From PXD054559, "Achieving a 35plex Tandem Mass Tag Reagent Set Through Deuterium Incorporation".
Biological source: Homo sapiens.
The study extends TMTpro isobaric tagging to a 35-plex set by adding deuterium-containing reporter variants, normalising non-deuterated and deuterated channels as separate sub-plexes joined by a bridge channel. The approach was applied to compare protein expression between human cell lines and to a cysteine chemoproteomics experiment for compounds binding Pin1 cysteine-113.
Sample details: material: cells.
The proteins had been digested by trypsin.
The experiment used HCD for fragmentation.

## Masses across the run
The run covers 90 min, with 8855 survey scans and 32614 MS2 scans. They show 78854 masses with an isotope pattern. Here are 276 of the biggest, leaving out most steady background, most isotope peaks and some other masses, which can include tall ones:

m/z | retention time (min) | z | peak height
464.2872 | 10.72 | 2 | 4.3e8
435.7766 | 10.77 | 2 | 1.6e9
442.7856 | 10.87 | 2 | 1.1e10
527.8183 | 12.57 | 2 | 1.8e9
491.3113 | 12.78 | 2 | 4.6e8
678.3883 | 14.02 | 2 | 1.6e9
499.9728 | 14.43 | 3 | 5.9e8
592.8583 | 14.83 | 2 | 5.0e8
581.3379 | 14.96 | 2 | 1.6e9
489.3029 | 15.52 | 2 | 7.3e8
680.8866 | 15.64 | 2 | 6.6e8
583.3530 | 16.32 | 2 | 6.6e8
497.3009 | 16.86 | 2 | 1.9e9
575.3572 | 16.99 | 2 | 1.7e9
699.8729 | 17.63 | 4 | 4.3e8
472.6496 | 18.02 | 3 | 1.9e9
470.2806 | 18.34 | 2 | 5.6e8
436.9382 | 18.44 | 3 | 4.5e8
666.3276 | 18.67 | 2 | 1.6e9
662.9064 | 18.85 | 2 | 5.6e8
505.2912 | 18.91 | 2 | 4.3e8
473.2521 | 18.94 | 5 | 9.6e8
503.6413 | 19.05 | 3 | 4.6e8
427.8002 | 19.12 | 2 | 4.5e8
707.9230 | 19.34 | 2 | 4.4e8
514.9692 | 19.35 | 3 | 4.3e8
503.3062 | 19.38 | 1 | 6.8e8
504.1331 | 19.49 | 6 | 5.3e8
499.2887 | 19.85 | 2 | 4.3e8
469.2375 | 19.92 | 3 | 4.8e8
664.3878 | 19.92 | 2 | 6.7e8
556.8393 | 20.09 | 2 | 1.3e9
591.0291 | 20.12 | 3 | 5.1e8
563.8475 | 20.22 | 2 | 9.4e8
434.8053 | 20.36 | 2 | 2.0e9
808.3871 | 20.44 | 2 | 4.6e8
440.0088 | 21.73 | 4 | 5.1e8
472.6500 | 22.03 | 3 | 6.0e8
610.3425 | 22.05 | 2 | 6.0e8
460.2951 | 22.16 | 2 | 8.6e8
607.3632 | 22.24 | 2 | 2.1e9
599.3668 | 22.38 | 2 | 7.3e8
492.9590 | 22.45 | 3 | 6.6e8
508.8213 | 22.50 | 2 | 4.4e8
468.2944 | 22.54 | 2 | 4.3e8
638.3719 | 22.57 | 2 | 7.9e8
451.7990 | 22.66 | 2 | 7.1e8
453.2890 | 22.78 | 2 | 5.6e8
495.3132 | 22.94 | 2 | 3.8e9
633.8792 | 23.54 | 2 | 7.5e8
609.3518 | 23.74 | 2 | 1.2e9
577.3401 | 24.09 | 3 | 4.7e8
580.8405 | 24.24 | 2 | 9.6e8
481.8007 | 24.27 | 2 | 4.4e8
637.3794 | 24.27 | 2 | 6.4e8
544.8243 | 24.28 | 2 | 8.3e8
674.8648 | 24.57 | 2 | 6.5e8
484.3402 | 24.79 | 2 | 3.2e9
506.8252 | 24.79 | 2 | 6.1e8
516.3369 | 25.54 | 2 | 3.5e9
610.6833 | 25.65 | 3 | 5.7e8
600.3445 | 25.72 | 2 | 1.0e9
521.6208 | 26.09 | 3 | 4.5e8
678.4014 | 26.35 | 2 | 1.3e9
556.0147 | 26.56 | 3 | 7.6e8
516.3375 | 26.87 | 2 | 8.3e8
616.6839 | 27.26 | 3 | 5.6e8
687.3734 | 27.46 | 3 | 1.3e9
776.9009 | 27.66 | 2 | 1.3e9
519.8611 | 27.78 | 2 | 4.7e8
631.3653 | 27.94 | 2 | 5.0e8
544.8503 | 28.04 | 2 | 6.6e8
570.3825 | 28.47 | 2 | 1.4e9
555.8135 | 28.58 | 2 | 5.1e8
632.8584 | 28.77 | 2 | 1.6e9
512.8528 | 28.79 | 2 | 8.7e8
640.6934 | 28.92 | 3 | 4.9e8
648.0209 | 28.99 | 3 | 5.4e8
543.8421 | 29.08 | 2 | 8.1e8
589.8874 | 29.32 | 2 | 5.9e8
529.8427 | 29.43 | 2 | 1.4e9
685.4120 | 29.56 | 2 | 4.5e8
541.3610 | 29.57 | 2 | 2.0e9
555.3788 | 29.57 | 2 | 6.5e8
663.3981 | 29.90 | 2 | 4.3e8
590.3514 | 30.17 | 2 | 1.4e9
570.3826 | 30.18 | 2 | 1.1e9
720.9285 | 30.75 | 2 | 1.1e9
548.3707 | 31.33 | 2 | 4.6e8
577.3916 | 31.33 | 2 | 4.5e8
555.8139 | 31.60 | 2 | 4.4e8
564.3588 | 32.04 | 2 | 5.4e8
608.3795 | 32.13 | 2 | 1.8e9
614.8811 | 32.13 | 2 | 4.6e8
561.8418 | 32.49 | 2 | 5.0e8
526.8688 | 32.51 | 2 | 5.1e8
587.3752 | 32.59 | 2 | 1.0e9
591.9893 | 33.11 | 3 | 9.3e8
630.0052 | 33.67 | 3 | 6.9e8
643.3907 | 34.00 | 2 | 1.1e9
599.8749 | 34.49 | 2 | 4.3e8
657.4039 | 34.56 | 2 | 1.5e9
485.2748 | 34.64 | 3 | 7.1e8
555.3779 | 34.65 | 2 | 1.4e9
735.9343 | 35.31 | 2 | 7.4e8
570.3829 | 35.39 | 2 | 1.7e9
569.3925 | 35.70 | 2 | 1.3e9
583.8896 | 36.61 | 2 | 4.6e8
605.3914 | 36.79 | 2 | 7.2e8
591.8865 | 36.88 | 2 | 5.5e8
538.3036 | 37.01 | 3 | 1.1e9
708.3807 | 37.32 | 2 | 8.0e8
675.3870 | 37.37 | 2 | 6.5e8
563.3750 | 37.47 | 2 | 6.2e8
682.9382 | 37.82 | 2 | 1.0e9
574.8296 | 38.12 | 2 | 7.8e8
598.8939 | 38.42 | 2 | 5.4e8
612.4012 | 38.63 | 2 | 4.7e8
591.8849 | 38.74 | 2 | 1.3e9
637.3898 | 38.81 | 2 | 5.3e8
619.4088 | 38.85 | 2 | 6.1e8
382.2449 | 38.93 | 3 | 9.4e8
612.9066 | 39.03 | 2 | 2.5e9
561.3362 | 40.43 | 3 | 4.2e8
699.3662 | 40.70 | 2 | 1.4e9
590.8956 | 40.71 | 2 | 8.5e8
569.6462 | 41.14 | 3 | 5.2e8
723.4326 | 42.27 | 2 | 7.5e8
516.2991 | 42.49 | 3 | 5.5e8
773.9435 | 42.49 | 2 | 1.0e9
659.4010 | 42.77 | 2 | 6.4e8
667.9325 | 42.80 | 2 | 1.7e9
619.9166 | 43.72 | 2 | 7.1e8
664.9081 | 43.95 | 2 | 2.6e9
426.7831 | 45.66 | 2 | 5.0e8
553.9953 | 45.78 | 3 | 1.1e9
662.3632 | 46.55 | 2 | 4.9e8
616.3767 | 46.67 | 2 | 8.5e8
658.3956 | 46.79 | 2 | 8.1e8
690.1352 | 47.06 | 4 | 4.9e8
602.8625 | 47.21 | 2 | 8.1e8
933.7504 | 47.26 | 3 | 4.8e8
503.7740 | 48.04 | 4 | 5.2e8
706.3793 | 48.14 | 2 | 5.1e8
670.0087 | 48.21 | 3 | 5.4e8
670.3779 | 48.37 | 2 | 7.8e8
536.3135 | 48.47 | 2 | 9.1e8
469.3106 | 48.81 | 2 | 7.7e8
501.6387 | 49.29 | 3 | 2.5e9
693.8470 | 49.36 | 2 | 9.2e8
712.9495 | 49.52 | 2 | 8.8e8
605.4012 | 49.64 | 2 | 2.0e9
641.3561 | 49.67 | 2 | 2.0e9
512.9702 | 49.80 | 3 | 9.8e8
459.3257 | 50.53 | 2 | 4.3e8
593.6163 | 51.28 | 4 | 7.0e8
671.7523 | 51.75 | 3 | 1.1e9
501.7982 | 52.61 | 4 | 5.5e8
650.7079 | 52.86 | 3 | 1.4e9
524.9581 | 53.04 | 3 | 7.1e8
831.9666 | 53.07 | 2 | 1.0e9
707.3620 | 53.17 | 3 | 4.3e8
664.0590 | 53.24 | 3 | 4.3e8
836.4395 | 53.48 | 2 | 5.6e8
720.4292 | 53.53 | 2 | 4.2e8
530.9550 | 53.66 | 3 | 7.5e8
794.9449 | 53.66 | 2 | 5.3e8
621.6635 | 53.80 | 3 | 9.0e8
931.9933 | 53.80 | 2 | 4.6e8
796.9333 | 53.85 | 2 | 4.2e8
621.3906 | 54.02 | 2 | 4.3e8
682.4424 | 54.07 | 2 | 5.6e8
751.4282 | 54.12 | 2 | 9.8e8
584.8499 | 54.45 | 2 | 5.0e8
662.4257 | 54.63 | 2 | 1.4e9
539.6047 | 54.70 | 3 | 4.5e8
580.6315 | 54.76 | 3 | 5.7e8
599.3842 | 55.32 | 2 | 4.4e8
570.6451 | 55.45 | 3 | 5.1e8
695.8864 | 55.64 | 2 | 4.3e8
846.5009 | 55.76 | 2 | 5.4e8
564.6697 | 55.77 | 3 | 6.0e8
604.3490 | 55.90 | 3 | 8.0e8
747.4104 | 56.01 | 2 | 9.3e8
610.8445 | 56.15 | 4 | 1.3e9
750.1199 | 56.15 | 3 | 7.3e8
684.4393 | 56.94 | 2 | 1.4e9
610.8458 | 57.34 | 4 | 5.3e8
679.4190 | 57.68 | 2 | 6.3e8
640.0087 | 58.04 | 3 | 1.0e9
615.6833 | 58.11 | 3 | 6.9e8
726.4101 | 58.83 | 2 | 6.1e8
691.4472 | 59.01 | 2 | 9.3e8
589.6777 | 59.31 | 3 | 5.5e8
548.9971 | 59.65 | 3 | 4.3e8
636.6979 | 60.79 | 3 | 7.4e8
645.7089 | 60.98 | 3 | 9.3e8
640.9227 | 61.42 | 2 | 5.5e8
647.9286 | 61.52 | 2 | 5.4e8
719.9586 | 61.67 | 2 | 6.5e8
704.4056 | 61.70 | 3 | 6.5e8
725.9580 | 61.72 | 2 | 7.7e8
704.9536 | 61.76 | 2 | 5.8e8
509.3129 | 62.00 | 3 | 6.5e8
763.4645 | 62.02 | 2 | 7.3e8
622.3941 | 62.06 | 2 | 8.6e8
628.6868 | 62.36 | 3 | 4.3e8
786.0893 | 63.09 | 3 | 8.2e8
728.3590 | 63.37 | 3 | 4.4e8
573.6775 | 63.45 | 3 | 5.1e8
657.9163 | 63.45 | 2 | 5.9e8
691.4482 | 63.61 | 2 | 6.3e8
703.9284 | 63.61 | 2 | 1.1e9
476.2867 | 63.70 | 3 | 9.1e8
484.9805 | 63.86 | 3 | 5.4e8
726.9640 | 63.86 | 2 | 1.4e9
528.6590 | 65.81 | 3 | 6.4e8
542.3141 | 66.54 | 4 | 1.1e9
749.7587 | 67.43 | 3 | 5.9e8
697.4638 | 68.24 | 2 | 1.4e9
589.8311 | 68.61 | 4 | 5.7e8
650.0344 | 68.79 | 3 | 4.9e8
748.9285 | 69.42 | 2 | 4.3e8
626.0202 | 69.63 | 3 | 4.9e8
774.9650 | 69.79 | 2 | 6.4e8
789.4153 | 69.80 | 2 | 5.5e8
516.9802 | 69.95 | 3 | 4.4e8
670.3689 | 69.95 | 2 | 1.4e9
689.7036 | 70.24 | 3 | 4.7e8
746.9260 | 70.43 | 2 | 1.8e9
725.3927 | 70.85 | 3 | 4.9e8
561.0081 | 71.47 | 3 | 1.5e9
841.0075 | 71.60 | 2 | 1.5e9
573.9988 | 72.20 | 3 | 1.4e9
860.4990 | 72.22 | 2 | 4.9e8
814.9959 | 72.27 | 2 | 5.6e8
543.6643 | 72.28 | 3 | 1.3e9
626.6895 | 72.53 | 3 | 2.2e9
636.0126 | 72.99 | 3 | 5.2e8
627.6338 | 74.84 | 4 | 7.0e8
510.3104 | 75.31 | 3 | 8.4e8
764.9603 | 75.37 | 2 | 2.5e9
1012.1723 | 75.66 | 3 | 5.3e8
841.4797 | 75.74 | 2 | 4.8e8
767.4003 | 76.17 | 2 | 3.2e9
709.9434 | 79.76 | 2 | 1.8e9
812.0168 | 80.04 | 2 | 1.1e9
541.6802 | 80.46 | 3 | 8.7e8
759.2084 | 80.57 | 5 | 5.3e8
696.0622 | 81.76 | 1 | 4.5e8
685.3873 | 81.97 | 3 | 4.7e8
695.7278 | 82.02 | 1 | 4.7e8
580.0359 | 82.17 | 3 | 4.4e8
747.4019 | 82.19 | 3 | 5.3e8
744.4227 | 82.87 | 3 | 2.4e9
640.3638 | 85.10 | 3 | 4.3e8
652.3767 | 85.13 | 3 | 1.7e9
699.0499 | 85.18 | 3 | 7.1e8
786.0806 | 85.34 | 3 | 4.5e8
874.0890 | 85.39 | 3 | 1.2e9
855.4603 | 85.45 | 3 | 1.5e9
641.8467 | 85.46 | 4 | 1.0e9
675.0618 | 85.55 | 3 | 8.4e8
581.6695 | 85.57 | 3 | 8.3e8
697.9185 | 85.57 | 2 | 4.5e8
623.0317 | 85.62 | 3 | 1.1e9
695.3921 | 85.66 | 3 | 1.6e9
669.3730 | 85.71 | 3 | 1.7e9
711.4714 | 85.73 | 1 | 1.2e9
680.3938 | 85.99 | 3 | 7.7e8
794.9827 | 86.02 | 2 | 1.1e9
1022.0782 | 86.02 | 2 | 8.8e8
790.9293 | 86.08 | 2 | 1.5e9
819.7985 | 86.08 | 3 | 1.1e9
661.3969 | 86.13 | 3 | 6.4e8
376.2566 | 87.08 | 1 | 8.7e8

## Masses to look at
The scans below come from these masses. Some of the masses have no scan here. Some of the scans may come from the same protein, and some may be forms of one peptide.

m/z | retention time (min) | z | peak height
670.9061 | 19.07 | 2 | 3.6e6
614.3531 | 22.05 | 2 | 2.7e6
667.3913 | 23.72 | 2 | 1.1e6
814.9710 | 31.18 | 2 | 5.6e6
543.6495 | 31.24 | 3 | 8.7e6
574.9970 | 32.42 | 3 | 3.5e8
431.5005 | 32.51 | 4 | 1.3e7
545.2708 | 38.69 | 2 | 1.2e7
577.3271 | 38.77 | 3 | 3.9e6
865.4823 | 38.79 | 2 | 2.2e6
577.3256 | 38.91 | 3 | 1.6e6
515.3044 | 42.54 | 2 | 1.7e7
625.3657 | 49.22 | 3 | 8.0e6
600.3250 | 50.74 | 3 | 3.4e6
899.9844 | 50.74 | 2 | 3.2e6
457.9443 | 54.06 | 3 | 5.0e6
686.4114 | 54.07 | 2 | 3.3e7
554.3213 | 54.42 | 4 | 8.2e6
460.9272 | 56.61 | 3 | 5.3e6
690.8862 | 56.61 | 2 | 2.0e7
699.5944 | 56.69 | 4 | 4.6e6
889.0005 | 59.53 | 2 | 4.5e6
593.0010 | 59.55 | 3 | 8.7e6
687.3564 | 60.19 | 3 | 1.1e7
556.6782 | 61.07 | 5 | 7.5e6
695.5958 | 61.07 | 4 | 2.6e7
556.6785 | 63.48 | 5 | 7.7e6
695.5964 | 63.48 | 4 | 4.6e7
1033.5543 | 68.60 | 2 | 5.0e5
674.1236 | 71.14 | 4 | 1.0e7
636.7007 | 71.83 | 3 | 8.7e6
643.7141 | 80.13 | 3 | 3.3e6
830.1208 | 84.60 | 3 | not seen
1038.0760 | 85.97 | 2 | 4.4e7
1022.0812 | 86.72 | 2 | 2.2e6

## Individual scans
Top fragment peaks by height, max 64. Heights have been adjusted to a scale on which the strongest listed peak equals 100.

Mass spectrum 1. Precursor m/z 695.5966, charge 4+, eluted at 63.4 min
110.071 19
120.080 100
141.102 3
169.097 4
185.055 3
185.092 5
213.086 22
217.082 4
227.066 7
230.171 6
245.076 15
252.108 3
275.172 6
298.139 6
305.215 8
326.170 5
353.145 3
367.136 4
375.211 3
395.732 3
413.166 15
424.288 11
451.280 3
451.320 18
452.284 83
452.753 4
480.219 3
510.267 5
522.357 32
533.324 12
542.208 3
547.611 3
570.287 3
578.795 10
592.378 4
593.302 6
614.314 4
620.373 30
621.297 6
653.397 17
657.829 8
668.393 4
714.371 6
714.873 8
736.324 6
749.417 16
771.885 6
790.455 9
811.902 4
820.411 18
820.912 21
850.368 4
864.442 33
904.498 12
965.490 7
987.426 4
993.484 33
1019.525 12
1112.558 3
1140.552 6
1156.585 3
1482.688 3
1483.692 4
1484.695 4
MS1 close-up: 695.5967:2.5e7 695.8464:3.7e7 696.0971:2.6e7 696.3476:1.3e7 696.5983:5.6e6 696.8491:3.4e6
Putative peptide: [TMTpro]-FPAEDEFPDLSAHN[Deamidated]NHMAK[TMTpro] - 0.98
Identified fragments:
y1	451.320
y2	522.357
y3	653.397
y4	790.455
y4++	395.732
y5	904.498
y5++	452.753
y6	1019.525
y6++	510.267
y7	1156.585
y7++	578.795
y8++	614.314
y9++	657.829
y10++	714.371
y11++	771.885
y12++	820.411
b1	452.284
b3	620.373
b4	749.417
b5	864.442
b6	993.484
b7	1140.552
y7-NH3++	570.287
y12-NH3++	811.902
a1	424.288
a3	592.378
a6	965.490
a7	1112.558
int(PA-CO)	141.102
int(PA)	169.097
int(PD-CO)	185.092
int(PD)	213.086
int(ED-CO)	217.082
int(ED-H2O)	227.066
int(ED)	245.076
int(NH)	252.108
int(PAE)	298.139
int(PDL)	326.170
int(HN[Deamidated]N)	367.136
int(PAED)	413.166
int(PAEDE)	542.208
int(PDLSAH)	621.297
immonium H	110.071
immonium F	120.080
cleaved tag	305.215
y10++ isotope	714.873
y12++ isotope	820.912

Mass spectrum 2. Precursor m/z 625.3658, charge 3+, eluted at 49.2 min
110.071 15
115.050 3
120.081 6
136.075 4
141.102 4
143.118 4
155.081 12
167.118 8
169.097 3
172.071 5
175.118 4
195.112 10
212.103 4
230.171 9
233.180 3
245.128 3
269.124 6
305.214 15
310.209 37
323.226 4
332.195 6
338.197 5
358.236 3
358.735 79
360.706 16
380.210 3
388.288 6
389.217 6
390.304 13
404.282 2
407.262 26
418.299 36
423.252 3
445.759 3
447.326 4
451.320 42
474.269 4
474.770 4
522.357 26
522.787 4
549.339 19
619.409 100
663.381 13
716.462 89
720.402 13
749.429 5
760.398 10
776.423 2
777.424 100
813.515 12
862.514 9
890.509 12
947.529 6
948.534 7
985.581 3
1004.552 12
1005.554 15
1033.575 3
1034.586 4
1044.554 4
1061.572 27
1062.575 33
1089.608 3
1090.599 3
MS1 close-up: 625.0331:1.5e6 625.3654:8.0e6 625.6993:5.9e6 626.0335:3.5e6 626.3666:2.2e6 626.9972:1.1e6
Putative peptide: [TMTpro]-IMNGGIGGGPPPAK[TMTpro] - 0.99
Identified fragments:
y1	451.320
y2	522.357
y3	619.409
y3++	310.209
y4	716.462
y4++	358.735
y5	813.515
y5++	407.262
b1	418.299
b2	549.339
b3	663.381
b4	720.402
b5	777.424
b6	890.509
b7	947.529
b8	1004.552
b9	1061.572
b5-NH3	760.398
b9-NH3	1044.554
a1	390.304
a5	749.429
a6	862.514
a9	1033.575
int(GG)	115.050
int(PA-CO)	141.102
int(GP)	155.081
int(PP-CO)	167.118
int(PA)	169.097
int(NG)	172.071
int(PP)	195.112
int(GGP)	212.103
int(GGGP)	269.124
cleaved tag	305.214
b8 isotope	1005.554
a9 isotope	1034.586
b9 isotope	1062.575

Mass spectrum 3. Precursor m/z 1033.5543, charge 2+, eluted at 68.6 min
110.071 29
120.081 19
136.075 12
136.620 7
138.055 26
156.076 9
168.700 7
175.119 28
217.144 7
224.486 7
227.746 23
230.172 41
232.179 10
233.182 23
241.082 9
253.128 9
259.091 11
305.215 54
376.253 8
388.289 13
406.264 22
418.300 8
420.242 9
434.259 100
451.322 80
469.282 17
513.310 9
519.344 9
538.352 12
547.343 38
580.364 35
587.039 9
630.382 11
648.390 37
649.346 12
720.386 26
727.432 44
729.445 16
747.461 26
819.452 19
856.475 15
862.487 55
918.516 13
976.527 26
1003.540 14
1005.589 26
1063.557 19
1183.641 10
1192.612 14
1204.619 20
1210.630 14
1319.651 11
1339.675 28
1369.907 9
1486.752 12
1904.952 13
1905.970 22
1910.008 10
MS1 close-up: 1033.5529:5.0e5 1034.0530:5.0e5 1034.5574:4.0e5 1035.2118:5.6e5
Putative peptide: [TMTpro]-ELTVDNSFEFEK[TMTpro] - 0.99
Identified fragments:
y1	451.322
y2	580.364
y3	727.432
y4	856.475
y5	1003.540
y7	1204.619
y8	1319.651
b1	434.259
b2	547.343
b3	648.390
b4	747.461
b5	862.487
b6	976.527
b7	1063.557
b8	1210.630
b9	1339.675
b10	1486.752
b3-H2O	630.382
b4-H2O	729.445
b8-H2O	1192.612
a1	406.264
a2	519.344
immonium F	120.081
cleaved tag	305.215

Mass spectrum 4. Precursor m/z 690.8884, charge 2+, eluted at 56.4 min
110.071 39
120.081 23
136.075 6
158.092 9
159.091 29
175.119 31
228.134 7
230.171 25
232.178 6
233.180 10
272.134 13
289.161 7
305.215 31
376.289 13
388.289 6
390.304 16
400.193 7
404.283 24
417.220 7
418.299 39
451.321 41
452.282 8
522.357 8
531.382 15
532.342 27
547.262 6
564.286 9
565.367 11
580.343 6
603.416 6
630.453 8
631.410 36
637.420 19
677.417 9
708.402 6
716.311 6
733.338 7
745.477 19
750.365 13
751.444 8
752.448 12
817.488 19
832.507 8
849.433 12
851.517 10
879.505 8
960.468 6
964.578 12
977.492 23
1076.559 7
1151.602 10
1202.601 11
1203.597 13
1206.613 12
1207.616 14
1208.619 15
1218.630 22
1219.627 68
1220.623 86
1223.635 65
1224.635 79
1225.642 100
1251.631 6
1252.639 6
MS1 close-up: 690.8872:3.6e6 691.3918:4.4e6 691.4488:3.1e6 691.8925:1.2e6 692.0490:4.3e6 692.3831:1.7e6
Putative peptide: [TMTpro]-VQVWFQNR - 0.99
Identified fragments:
y1	175.119
y2	289.161
y3	417.220
y4	564.286
y5	750.365
y6	849.433
y7	977.492
b1	404.283
b2	532.342
b3	631.410
b4	817.488
y1-NH3	158.092
y2-NH3	272.134
y3-NH3	400.193
y4-NH3	547.262
y5-NH3	733.338
y7-NH3	960.468
a1	376.289
a3	603.416
immonium F	120.081
immonium W	159.091
cleaved tag	305.215

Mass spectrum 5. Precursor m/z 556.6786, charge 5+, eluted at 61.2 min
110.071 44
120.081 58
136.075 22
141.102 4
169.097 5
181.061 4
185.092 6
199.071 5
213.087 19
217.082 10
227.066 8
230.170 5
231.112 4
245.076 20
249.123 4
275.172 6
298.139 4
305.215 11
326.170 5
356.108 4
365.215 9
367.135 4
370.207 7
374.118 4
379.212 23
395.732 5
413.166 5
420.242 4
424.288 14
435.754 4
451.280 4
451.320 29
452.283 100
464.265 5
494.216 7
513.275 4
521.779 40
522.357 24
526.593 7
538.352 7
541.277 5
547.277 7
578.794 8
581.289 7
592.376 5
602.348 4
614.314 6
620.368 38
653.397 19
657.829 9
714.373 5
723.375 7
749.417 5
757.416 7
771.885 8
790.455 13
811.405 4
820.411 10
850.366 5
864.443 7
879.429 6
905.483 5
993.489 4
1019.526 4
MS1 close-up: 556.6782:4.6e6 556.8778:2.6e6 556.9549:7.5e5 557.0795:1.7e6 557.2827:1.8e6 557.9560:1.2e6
Same neutral mass as scan 1, at another charge, but 2 min earlier. A modification may sit on another residue here, which would move the fragments between the two sites. The peaks in common include scan 1's y4++, y6, y7++, y8++, y9++, y10++, y11++ and y12++.
Putative peptide: [TMTpro]-FPAEDEFPDLSAHNN[Deamidated]HMAK[TMTpro] - 0.95
Identified fragments:
y1	451.320
y2	522.357
y3	653.397
y4	790.455
y4++	395.732
y5	905.483
y6	1019.526
y7++	578.794
y8++	614.314
y9++	657.829
y10++	714.373
y11++	771.885
y12++	820.411
y12+++	547.277
b1	452.283
b3	620.368
b4	749.417
b5	864.443
b6	993.489
y12-H2O++	811.405
a1	424.288
a3	592.376
int(PA-CO)	141.102
int(PA)	169.097
int(PD-CO)	185.092
int(PD)	213.087
int(ED-CO)	217.082
int(ED-H2O)	227.066
int(ED)	245.076
int(PAE)	298.139
int(PDL)	326.170
int(EDE-H2O)	356.108
int(HNN[Deamidated])	367.135
int(EDE)	374.118
int(PAED)	413.166
immonium H	110.071
immonium F	120.081
cleaved tag	305.215

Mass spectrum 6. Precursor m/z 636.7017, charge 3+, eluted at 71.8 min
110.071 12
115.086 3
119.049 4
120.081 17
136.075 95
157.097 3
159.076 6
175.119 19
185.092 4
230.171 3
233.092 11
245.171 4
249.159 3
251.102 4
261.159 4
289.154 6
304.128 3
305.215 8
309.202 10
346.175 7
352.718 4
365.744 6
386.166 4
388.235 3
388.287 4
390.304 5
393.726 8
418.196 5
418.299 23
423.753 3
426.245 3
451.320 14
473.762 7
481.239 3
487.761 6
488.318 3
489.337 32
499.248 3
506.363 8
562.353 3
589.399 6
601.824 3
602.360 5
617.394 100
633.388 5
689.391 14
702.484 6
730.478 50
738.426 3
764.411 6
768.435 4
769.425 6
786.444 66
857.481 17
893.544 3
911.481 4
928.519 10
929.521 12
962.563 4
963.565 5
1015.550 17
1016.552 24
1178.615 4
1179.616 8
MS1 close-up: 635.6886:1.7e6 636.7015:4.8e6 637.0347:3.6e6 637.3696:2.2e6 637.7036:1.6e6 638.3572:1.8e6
Putative peptide: [TMTpro]-LAQLYSAAPSNSLIR - 0.99
Identified fragments:
y1	175.119
y4	488.318
y5	602.360
y6	689.391
y7	786.444
y7++	393.726
y8	857.481
y9	928.519
y10	1015.550
y11	1178.615
b1	418.299
b2	489.337
b3	617.394
b4	730.478
b5	893.544
y7-H2O	768.435
y7-NH3	769.425
b6-H2O	962.563
a1	390.304
a3	589.399
a4	702.484
int(PS-CO)	157.097
int(SA)	159.076
int(PS)	185.092
int(YS-H2O)	233.092
int(YS)	251.102
int(PSNS)	386.166
int(PSNSL)	499.248
immonium Y	136.075
cleaved tag	305.215
y9 isotope	929.521
b6-H2O isotope	963.565

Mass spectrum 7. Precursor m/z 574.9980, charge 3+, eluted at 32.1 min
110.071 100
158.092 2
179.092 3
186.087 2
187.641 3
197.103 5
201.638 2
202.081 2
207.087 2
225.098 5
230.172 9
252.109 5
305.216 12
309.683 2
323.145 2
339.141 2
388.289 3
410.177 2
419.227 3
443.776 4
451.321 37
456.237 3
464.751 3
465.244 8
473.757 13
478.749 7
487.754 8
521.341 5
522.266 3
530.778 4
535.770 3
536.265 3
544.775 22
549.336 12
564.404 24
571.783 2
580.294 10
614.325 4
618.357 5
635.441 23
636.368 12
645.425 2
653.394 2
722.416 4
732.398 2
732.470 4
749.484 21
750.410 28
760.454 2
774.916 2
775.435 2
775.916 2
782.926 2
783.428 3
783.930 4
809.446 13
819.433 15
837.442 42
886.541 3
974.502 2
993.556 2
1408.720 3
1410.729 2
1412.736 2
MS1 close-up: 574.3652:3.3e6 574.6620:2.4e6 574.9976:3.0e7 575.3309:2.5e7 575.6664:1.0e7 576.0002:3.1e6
Putative peptide: [TMTpro]-PFSNSHNALK[TMTpro] - 0.99
Identified fragments:
y1	451.321
y2	564.404
y3	635.441
y4	749.484
y5	886.541
y5++	443.776
b2	549.336
b3	636.368
b4	750.410
b5	837.442
b6	974.502
b6++	487.754
b7++	544.775
b8++	580.294
b3-H2O	618.357
b4-H2O	732.398
b5-H2O	819.433
b6-H2O++	478.749
b7-H2O++	535.770
b7-NH3++	536.265
b8-NH3++	571.783
a2	521.341
a4	722.416
a5	809.446
int(NA-CO)	158.092
int(NA)	186.087
int(SH-CO)	197.103
int(SN)	202.081
int(SH-H2O)	207.087
int(SH)	225.098
int(HN)	252.109
int(HNA)	323.145
int(NSH)	339.141
int(SHNA)	410.177
immonium H	110.071
cleaved tag	305.216

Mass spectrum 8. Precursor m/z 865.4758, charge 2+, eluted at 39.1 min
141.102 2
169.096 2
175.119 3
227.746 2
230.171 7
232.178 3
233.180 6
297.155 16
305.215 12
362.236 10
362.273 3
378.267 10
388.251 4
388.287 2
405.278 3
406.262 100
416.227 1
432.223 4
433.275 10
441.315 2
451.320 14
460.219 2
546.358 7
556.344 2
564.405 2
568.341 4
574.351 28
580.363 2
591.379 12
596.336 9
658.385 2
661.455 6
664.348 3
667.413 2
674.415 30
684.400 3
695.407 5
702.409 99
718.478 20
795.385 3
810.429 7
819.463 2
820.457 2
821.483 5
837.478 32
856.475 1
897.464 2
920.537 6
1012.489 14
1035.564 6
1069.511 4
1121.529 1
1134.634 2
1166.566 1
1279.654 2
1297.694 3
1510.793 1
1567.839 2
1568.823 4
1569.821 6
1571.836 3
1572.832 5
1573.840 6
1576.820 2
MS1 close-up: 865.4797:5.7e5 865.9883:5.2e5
Putative peptide: [TMTpro]-QYVDSDGPLK[TMTpro] - 0.90
Identified fragments:
y1	451.320
y2	564.405
y3	661.455
y4	718.478
y6	920.537
y7	1035.564
y8	1134.634
y9	1297.694
b1	433.275
b2	596.336
b3	695.407
b4	810.429
b5	897.464
b6	1012.489
b7	1069.511
b8	1166.566
b9	1279.654
a1	405.278
a2	568.341
a3	667.413
precursor-H2O++	856.475
cleaved tag	305.215

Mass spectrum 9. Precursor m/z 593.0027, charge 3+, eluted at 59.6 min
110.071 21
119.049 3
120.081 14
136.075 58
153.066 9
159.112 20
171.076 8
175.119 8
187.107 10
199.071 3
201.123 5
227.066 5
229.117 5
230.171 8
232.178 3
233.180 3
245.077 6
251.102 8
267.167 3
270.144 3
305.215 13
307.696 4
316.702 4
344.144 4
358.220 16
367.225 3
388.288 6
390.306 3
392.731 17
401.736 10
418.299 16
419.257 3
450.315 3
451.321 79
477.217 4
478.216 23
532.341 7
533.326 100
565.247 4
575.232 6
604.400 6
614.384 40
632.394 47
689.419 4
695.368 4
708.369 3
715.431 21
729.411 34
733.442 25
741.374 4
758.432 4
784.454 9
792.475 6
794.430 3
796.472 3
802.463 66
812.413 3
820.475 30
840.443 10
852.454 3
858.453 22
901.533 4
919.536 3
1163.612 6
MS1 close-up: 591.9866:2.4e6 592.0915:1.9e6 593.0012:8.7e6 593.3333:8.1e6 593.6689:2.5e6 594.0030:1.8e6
Putative peptide: [TMTpro]-LDVTSVEDYK[TMTpro] - 0.99
Identified fragments:
y1	451.321
y2	614.384
y2++	307.696
y3	729.411
y4	858.453
b1	418.299
b2	533.326
b3	632.394
b4	733.442
b5	820.475
b6	919.536
b8	1163.612
y4-H2O	840.443
b4-H2O	715.431
b5-H2O	802.463
b6-H2O	901.533
a1	390.306
a3	604.400
a5	792.475
int(SV-CO)	159.112
int(SV)	187.107
int(VT)	201.123
int(ED-H2O)	227.066
int(VE)	229.117
int(ED)	245.077
int(VED)	344.144
immonium Y	136.075
cleaved tag	305.215

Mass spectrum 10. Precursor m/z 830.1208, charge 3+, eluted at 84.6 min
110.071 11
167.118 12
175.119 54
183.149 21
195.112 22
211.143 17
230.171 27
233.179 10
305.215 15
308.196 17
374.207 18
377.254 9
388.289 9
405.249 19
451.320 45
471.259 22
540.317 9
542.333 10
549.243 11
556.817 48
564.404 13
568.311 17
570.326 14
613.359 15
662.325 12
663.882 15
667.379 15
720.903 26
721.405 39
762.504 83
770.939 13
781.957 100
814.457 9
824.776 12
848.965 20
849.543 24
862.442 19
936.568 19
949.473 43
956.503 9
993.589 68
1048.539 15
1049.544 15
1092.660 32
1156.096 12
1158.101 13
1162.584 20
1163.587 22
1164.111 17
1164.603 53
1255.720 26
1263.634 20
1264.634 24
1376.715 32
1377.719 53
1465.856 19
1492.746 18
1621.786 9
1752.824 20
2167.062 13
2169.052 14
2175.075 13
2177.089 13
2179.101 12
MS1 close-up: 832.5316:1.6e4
Putative peptide: [TMTpro]-K[TMTpro]MEDLTNVSSLLNMER - 0.99
Identified fragments:
y1	175.119
y4	549.243
y5	662.325
y7	862.442
y8	949.473
y9	1048.539
y10	1162.584
y11	1263.634
y12	1376.715
b4++	556.817
b5++	613.359
b6++	663.882
b7++	720.903
cleaved tag	305.215
b7++ isotope	721.405
y9 isotope	1049.544
y10 isotope	1163.587
y11 isotope	1264.634
y12 isotope	1377.719

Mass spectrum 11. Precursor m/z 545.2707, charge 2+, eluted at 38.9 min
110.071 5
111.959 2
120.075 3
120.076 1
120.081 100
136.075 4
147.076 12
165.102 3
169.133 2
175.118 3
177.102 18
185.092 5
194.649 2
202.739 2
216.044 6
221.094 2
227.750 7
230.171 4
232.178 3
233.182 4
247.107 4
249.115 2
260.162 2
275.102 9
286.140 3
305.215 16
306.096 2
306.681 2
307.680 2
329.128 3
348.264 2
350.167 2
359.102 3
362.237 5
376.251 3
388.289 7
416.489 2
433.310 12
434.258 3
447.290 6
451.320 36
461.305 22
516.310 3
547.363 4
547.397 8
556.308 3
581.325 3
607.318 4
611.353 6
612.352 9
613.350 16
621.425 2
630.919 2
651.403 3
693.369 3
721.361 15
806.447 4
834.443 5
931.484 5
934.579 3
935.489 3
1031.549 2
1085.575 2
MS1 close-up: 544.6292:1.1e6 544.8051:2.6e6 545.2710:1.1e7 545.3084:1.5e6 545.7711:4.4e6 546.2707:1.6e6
Putative peptide: not identified

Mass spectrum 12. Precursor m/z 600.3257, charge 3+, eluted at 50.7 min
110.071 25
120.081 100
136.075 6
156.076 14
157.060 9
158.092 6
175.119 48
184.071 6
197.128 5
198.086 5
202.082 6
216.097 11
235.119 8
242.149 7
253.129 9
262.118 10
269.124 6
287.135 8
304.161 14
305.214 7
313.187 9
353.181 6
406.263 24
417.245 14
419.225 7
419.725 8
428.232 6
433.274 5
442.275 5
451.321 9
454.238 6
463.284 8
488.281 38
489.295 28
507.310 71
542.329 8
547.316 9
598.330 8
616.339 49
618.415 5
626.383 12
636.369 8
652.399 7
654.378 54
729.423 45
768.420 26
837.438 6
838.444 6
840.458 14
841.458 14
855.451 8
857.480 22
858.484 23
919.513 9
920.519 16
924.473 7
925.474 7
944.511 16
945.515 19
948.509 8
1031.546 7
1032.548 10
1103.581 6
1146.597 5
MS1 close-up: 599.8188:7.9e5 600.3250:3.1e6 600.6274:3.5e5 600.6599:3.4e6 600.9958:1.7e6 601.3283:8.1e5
Putative peptide: [TMTpro]-TTFNSSQLQALER - 0.99
Identified fragments:
y1	175.119
y2	304.161
y3	417.245
y4	488.281
y5	616.339
y6	729.423
y7	857.480
y8	944.511
y9	1031.546
b1	406.263
b2	507.310
b3	654.378
b4	768.420
b5	855.451
y1-NH3	158.092
y2-NH3	287.135
y5-H2O	598.330
y7-NH3	840.458
b2-H2O	489.295
b3-H2O	636.369
b5-H2O	837.438
b6-H2O	924.473
a3	626.383
int(NS-H2O)	184.071
int(SQ-H2O)	198.086
int(NS)	202.082
int(SQ)	216.097
int(QL)	242.149
int(FN)	262.118
int(LQA)	313.187
immonium F	120.081
cleaved tag	305.214
b5-H2O isotope	838.444
y7-NH3 isotope	841.458
y7 isotope	858.484
b6-H2O isotope	925.474

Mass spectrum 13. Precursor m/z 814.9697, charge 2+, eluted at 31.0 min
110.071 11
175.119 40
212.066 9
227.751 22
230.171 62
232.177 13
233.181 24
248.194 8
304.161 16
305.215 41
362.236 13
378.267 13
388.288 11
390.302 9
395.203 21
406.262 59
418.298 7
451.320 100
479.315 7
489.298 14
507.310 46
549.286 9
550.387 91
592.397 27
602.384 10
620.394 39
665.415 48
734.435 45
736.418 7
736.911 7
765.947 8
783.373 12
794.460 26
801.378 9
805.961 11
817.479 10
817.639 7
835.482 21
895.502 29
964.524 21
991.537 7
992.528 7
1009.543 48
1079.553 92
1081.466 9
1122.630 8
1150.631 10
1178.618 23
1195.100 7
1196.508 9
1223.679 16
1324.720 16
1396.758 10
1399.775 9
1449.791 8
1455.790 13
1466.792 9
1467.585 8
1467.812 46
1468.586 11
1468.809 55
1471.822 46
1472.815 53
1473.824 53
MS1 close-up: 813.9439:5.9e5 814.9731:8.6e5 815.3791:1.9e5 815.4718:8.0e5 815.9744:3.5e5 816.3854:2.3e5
Putative peptide: [TMTpro]-TTINTEDVK[TMTpro] - 0.99
Identified fragments:
y1	451.320
y2	550.387
y3	665.415
y4	794.460
y5	895.502
y6	1009.543
y7	1122.630
y8	1223.679
b1	406.262
b2	507.310
b3	620.394
b4	734.435
b5	835.482
b6	964.524
b7	1079.553
b8	1178.618
y6-H2O	991.537
y6-NH3	992.528
b2-H2O	489.298
b3-H2O	602.384
b5-H2O	817.479
a1	378.267
a2	479.315
a3	592.397
a8	1150.631
precursor-H2O++	805.961
cleaved tag	305.215

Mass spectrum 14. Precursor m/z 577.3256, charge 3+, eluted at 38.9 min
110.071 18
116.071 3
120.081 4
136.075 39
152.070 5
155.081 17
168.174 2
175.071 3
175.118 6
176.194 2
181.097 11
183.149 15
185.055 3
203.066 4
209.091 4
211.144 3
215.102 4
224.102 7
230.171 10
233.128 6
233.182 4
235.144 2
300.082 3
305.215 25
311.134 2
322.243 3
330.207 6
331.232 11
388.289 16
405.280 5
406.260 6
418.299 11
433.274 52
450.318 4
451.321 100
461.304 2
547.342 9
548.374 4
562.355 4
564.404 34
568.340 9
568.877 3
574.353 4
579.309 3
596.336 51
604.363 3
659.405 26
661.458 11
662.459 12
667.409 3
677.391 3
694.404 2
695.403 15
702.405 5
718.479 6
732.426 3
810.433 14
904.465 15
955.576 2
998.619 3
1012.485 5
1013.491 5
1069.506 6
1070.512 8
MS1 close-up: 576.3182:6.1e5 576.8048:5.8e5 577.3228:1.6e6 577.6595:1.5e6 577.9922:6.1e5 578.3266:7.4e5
The same neutral mass as scan 8, at another charge and at about the same time. Recurring here: scan 8's b3, b4, b6, b7, y1, y2, y3 and y4.
Putative peptide: [TMTpro]-QYVDSDGPLK[TMTpro] - 0.99
Identified fragments:
y1	451.321
y2	564.404
y3	661.458
y3++	331.232
y4	718.479
b1	433.274
b2	596.336
b3	695.403
b4	810.433
b6	1012.485
b7	1069.506
b2-NH3	579.309
b3-H2O	677.391
a1	405.280
a2	568.340
a3	667.409
int(GP)	155.081
int(DS-CO)	175.071
int(PL-CO)	183.149
int(DS-H2O)	185.055
int(DS)	203.066
int(PL)	211.144
int(VD)	215.102
immonium Y	136.075
cleaved tag	305.215
b6 isotope	1013.491
b7 isotope	1070.512

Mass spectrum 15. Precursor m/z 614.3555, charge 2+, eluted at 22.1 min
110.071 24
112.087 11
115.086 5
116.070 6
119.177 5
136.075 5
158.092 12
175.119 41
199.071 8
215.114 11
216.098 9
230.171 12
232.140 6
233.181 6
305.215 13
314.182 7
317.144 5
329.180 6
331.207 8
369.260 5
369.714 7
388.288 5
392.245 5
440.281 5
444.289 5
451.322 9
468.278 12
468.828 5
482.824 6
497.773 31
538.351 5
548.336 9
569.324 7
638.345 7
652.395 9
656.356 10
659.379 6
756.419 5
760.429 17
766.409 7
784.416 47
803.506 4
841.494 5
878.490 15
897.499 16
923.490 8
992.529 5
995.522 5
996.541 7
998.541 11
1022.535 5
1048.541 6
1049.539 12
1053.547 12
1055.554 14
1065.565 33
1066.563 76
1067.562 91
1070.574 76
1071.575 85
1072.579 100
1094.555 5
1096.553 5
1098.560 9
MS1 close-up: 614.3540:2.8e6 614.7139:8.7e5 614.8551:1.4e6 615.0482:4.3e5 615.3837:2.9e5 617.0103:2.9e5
Putative peptide: [TMTpro]-YTSQIVGR - 0.99
Identified fragments:
y1	175.119
y2	232.140
y3	331.207
y4	444.289
y6	659.379
y7	760.429
b1	468.278
b2	569.324
b3	656.356
b4	784.416
b5	897.499
y1-NH3	158.092
y2-NH3	215.114
y3-NH3	314.182
b3-H2O	638.345
b4-H2O	766.409
a1	440.281
a4	756.419
int(TSQ)	317.144
int(SQI)	329.180
immonium R-NH3	112.087
immonium Y	136.075
cleaved tag	305.215

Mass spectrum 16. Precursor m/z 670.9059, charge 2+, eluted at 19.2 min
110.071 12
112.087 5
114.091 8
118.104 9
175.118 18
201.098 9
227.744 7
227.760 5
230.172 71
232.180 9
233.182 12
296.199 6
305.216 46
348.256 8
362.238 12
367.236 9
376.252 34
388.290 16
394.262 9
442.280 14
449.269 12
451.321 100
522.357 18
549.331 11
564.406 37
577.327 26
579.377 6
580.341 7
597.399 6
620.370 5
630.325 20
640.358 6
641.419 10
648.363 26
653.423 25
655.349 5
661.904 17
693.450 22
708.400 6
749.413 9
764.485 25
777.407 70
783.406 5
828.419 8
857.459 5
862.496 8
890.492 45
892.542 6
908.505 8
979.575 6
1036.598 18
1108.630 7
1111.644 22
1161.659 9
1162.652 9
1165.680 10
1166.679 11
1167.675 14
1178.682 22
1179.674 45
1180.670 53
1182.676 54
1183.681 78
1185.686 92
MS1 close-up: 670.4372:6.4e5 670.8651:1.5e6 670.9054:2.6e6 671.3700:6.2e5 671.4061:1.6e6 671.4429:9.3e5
Putative peptide: [TMTpro]-GSQAELK[TMTpro] - 0.99
Identified fragments:
y1	451.321
y2	564.406
y3	693.450
y4	764.485
y5	892.542
y6	979.575
b1	362.238
b2	449.269
b3	577.327
b4	648.363
b5	777.407
b6	890.492
a3	549.331
a4	620.370
a5	749.413
a6	862.496
precursor-H2O++	661.904
cleaved tag	305.216

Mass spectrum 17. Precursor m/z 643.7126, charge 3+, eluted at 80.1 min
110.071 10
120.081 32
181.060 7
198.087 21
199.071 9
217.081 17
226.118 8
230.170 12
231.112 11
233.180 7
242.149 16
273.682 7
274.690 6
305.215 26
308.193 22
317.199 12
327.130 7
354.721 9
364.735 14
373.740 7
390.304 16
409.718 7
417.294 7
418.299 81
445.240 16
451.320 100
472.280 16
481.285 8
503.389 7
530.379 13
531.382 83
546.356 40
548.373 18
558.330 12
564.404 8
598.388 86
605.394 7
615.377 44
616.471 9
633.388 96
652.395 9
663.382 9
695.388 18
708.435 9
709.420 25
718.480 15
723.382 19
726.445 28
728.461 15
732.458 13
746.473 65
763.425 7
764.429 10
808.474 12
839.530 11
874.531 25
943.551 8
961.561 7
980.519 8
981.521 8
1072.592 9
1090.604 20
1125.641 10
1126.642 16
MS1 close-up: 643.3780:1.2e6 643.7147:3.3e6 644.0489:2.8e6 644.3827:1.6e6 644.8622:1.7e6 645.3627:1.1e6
Putative peptide: [TMTpro]-LQSLQSELQFK[TMTpro] - 0.99
Identified fragments:
y1	451.320
y2	598.388
y3	726.445
y4	839.530
b1	418.299
b2	546.356
b3	633.388
b4	746.473
b5	874.531
b6	961.561
b7	1090.604
y3-H2O	708.435
y3-NH3	709.420
b3-H2O	615.377
b4-H2O	728.461
b6-H2O	943.551
b7-H2O	1072.592
a1	390.304
a3	605.394
a4	718.480
int(SE-H2O)	199.071
int(SE)	217.081
int(LQ)	242.149
immonium F	120.081
cleaved tag	305.215

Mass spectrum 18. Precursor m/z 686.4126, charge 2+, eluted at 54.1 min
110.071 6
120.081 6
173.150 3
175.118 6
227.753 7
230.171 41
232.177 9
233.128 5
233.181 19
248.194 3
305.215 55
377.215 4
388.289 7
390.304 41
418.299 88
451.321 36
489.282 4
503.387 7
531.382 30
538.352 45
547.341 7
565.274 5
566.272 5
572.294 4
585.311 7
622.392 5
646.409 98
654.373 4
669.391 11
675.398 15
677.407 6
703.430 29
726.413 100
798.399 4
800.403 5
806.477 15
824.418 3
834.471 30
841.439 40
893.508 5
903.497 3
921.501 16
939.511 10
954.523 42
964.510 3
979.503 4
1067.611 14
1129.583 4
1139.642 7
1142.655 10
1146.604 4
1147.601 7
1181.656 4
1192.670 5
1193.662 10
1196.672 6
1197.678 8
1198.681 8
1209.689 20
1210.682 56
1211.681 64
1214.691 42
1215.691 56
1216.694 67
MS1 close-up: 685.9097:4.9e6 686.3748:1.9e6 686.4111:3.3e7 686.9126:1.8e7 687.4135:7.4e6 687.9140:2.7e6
Putative peptide: [TMTpro]-LLDGMSK[TMTpro] - 0.99
Identified fragments:
y1	451.321
y2	538.352
y3	669.391
y4	726.413
y5	841.439
y6	954.523
b1	418.299
b2	531.382
b3	646.409
b4	703.430
b5	834.471
b6	921.501
y5-NH3	824.418
b6-H2O	903.497
a1	390.304
a2	503.387
a5	806.477
a6	893.508
precursor-H2O++	677.407
cleaved tag	305.215

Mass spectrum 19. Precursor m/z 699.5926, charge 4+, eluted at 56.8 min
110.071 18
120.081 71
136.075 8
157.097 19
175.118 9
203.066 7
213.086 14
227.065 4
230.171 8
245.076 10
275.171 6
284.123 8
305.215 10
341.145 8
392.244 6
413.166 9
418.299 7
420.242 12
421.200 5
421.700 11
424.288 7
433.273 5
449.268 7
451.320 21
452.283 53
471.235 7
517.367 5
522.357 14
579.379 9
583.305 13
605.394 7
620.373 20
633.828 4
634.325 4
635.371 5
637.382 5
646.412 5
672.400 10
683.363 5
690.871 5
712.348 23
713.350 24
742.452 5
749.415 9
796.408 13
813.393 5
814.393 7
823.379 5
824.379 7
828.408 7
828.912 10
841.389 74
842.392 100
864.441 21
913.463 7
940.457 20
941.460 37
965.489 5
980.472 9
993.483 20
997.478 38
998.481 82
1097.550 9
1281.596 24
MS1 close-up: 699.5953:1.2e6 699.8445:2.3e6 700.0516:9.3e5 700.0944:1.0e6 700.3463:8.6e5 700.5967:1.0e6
Putative peptide: [TMTpro]-FPAEDEFPDLSAHN[Deamidated]NHM[Oxidation]AK[TMTpro] - 0.45; or [TMTpro]-FPAEDEFPDLSAHNN[Deamidated]HM[Oxidation]AK[TMTpro] - 0.40; or another sequence or form - 0.15
Identified fragments under the best match:
y1	451.320
y2	522.357
y12++	828.408
b1	452.283
b3	620.373
b4	749.415
b5	864.441
b6	993.483
y3-CH4SO	605.394
y4-CH4SO	742.452
y12-CH4SO++	796.408
a1	424.288
a6	965.489
int(PAED)	413.166
immonium H	110.071
immonium F	120.081
cleaved tag	305.215
y12++ isotope	828.912

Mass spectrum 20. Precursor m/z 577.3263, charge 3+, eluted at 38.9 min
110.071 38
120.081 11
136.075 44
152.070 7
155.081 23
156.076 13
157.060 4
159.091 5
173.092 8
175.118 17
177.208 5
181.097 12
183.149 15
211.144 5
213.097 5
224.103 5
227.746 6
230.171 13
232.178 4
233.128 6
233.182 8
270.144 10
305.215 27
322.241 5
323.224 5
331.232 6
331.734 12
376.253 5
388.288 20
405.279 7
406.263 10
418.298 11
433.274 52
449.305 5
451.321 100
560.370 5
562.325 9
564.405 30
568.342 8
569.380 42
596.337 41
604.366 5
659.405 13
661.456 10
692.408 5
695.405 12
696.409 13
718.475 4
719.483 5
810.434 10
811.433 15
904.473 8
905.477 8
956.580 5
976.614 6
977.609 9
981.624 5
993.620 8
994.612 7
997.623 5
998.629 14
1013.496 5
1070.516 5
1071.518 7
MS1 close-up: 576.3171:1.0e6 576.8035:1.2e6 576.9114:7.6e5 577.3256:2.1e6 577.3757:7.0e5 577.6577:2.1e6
The same precursor as scan 14 and at about the same time. Shared peaks include scan 14's b2, b3, b4, y1, y2, y3, y3++ and y4.
Putative peptide: [TMTpro]-QYVDSDGPLK[TMTpro] - 0.99
Identified fragments:
y1	451.321
y2	564.405
y3	661.456
y3++	331.232
y4	718.475
b1	433.274
b2	596.337
b3	695.405
b4	810.434
a1	405.279
a2	568.342
immonium Y	136.075
cleaved tag	305.215

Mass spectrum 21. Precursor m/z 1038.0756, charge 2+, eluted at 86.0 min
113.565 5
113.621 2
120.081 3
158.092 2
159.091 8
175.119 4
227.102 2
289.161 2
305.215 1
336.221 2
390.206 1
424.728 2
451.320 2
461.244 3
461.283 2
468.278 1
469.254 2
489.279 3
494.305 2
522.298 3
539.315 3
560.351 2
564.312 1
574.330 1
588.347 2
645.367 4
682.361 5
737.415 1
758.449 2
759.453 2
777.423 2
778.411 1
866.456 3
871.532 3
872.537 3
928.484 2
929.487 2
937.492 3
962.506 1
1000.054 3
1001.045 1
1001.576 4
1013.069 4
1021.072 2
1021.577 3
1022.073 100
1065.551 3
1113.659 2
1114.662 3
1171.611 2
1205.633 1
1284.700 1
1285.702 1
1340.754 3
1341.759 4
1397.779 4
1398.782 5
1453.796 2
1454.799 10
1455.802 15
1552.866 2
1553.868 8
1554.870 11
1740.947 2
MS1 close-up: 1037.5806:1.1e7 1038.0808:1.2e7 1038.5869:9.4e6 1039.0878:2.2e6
Putative peptide: [TMTpro]-W[Dioxidation]VGGPEIELIAIATGGR - 0.40; or another sequence or form - 0.60
Identified fragments:
y1	175.119
y3	289.161
y4	390.206
y5	461.244
y6	574.330
y7	645.367
y8	758.449
y9	871.532
y11	1113.659
y15	1453.796
y16	1552.866
y1-NH3	158.092
immonium W	159.091
cleaved tag	305.215

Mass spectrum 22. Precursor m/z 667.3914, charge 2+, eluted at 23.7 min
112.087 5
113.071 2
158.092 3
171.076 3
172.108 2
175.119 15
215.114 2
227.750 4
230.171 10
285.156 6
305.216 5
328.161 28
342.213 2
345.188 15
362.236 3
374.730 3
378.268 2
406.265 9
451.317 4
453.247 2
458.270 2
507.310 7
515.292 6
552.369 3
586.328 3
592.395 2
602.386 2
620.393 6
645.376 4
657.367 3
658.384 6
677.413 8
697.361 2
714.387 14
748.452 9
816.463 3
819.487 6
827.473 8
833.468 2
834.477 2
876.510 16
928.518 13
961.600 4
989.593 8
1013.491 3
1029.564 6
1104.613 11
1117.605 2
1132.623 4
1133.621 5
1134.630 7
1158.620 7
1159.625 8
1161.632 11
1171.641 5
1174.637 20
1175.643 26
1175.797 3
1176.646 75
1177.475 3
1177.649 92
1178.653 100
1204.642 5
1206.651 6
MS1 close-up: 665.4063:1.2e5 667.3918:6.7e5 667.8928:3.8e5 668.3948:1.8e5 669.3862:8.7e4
Putative peptide: [TMTpro]-TTIGAAGLP[Oxidation]GR - 0.75; or another sequence or form - 0.25
Identified fragments:
y1	175.119
y3	345.188
y4	458.270
y5	515.292
y6	586.328
y7	657.367
y8	714.387
y9	827.473
y10	928.518
b1	406.265
b2	507.310
b3	620.393
b4	677.413
b5	748.452
b6	819.487
b7	876.510
b8	989.593
y1-NH3	158.092
y2-NH3	215.114
y3-NH3	328.161
y6-NH3++	285.156
y8-NH3	697.361
b3-H2O	602.386
a1	378.268
a3	592.395
a8	961.600
precursor-H2O++	658.384
immonium R-NH3	112.087
cleaved tag	305.216

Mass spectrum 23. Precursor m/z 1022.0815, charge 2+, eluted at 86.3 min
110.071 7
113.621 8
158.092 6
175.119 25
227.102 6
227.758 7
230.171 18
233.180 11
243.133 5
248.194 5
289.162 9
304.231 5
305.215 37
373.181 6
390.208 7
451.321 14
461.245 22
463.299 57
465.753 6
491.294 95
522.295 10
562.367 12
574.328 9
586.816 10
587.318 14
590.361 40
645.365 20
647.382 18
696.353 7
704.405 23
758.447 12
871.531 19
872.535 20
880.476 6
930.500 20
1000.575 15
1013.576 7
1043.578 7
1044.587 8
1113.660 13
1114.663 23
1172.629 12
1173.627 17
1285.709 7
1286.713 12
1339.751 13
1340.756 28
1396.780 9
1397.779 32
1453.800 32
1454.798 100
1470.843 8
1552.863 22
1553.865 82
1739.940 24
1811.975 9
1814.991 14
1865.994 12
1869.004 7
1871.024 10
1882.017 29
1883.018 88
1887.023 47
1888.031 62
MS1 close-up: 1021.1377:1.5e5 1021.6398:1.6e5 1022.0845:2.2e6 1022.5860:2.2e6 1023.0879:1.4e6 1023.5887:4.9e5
Putative peptide: [TMTpro]-WVGGPEIELIAIATGGR - 0.99
Identified fragments:
y1	175.119
y3	289.162
y4	390.208
y5	461.245
y6	574.328
y7	645.365
y8	758.447
y9	871.531
y10	1000.575
y11	1113.660
y13	1339.751
y14	1396.780
y15	1453.800
y16	1552.863
b1	491.294
b2	590.361
b3	647.382
b4	704.405
b6	930.500
b7	1043.578
b8	1172.629
b9	1285.709
y1-NH3	158.092
y4-NH3	373.181
a1	463.299
a2	562.367
precursor-NH3++	1013.576
cleaved tag	305.215
y9 isotope	872.535
b7 isotope	1044.587
b8 isotope	1173.627

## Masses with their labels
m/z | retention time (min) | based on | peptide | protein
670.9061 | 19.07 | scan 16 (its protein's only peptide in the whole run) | [TMTpro]-GSQAELK[TMTpro] | RNF181 (rests on one peptide)
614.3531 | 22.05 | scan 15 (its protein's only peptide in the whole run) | [TMTpro]-YTSQIVGR | COPS3 (rests on one peptide)
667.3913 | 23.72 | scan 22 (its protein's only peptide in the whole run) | [TMTpro]-TTIGAAGLP[Oxidation]GR (uncertain) | COL4A6, if the peptide is right (rests on one peptide)
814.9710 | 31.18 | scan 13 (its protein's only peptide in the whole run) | [TMTpro]-TTINTEDVK[TMTpro] | CENPS (rests on one peptide)
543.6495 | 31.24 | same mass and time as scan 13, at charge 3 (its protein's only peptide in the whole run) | [TMTpro]-TTINTEDVK[TMTpro] | CENPS (rests on one peptide)
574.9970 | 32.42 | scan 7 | [TMTpro]-PFSNSHNALK[TMTpro] | CKB
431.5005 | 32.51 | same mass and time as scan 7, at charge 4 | [TMTpro]-PFSNSHNALK[TMTpro] | CKB
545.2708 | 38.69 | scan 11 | unassigned | -
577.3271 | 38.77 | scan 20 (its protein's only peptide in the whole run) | [TMTpro]-QYVDSDGPLK[TMTpro] | TAF5L (rests on one peptide)
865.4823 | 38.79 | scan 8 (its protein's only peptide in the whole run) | [TMTpro]-QYVDSDGPLK[TMTpro] | TAF5L (rests on one peptide)
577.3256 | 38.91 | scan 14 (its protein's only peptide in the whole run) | [TMTpro]-QYVDSDGPLK[TMTpro] | TAF5L (rests on one peptide)
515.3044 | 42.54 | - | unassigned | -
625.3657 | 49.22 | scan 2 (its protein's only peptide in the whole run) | [TMTpro]-IMNGGIGGGPPPAK[TMTpro] | OTUD7B (rests on one peptide)
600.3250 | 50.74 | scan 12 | [TMTpro]-TTFNSSQLQALER | PRRX1 (or a close relative)
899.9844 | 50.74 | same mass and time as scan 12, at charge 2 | [TMTpro]-TTFNSSQLQALER | PRRX1 (or a close relative)
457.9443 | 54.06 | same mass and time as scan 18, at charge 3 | [TMTpro]-LLDGMSK[TMTpro] | ATRIP
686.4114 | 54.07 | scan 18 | [TMTpro]-LLDGMSK[TMTpro] | ATRIP
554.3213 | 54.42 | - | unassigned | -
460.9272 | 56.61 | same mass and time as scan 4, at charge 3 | [TMTpro]-VQVWFQNR | PRRX1 (or a close relative)
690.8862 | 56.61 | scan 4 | [TMTpro]-VQVWFQNR | PRRX1 (or a close relative)
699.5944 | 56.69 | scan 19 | [TMTpro]-FPAEDEFPDLSAHN[Deamidated]NHM[Oxidation]AK[TMTpro] (only a guess) | CKB, if the peptide is right
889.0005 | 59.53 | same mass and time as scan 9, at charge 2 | [TMTpro]-LDVTSVEDYK[TMTpro] | CCT5
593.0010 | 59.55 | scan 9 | [TMTpro]-LDVTSVEDYK[TMTpro] | CCT5
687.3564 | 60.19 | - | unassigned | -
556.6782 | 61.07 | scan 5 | [TMTpro]-FPAEDEFPDLSAHNN[Deamidated]HMAK[TMTpro] | CKB
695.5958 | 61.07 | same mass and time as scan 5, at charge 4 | [TMTpro]-FPAEDEFPDLSAHNN[Deamidated]HMAK[TMTpro] | CKB
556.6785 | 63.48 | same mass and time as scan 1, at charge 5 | [TMTpro]-FPAEDEFPDLSAHN[Deamidated]NHMAK[TMTpro] | CKB
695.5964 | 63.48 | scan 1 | [TMTpro]-FPAEDEFPDLSAHN[Deamidated]NHMAK[TMTpro] | CKB
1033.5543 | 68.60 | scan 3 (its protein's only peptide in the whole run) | [TMTpro]-ELTVDNSFEFEK[TMTpro] | RSL24D1 (rests on one peptide)
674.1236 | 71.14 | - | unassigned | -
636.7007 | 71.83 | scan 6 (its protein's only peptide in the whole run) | [TMTpro]-LAQLYSAAPSNSLIR | TRPM4 (rests on one peptide)
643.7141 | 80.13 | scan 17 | [TMTpro]-LQSLQSELQFK[TMTpro] | ATRIP
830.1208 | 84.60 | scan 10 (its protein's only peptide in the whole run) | [TMTpro]-K[TMTpro]MEDLTNVSSLLNMER | CENPQ (rests on one peptide)
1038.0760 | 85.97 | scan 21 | [TMTpro]-W[Dioxidation]VGGPEIELIAIATGGR (only a guess) | CCT5, if the peptide is right
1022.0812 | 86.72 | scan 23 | [TMTpro]-WVGGPEIELIAIATGGR | CCT5

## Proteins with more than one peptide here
- Scans 1, 5 and 7: 2 peptides of Creatine kinase B-type (CKB, P12277). These scans cover residues 2-11 and 14-32 of its 381 residues. Scan 19 may belong here too.
- Scans 4 and 12: 2 peptides of Paired mesoderm homeobox protein 1 (PRRX1, P54821). These scans cover residues 99-111 and 138-145 of its 245 residues. Each could also come from a close relative.
- Scans 9 and 23: 2 peptides of T-complex protein 1 subunit epsilon (CCT5, P48643). These scans cover residues 266-275 and 324-340 of its 541 residues. Scan 21 may belong here too.
- Scans 17 and 18: 2 peptides of ATR-interacting protein (ATRIP, Q8WXE1). These scans cover residues 90-96 and 185-195 of its 791 residues.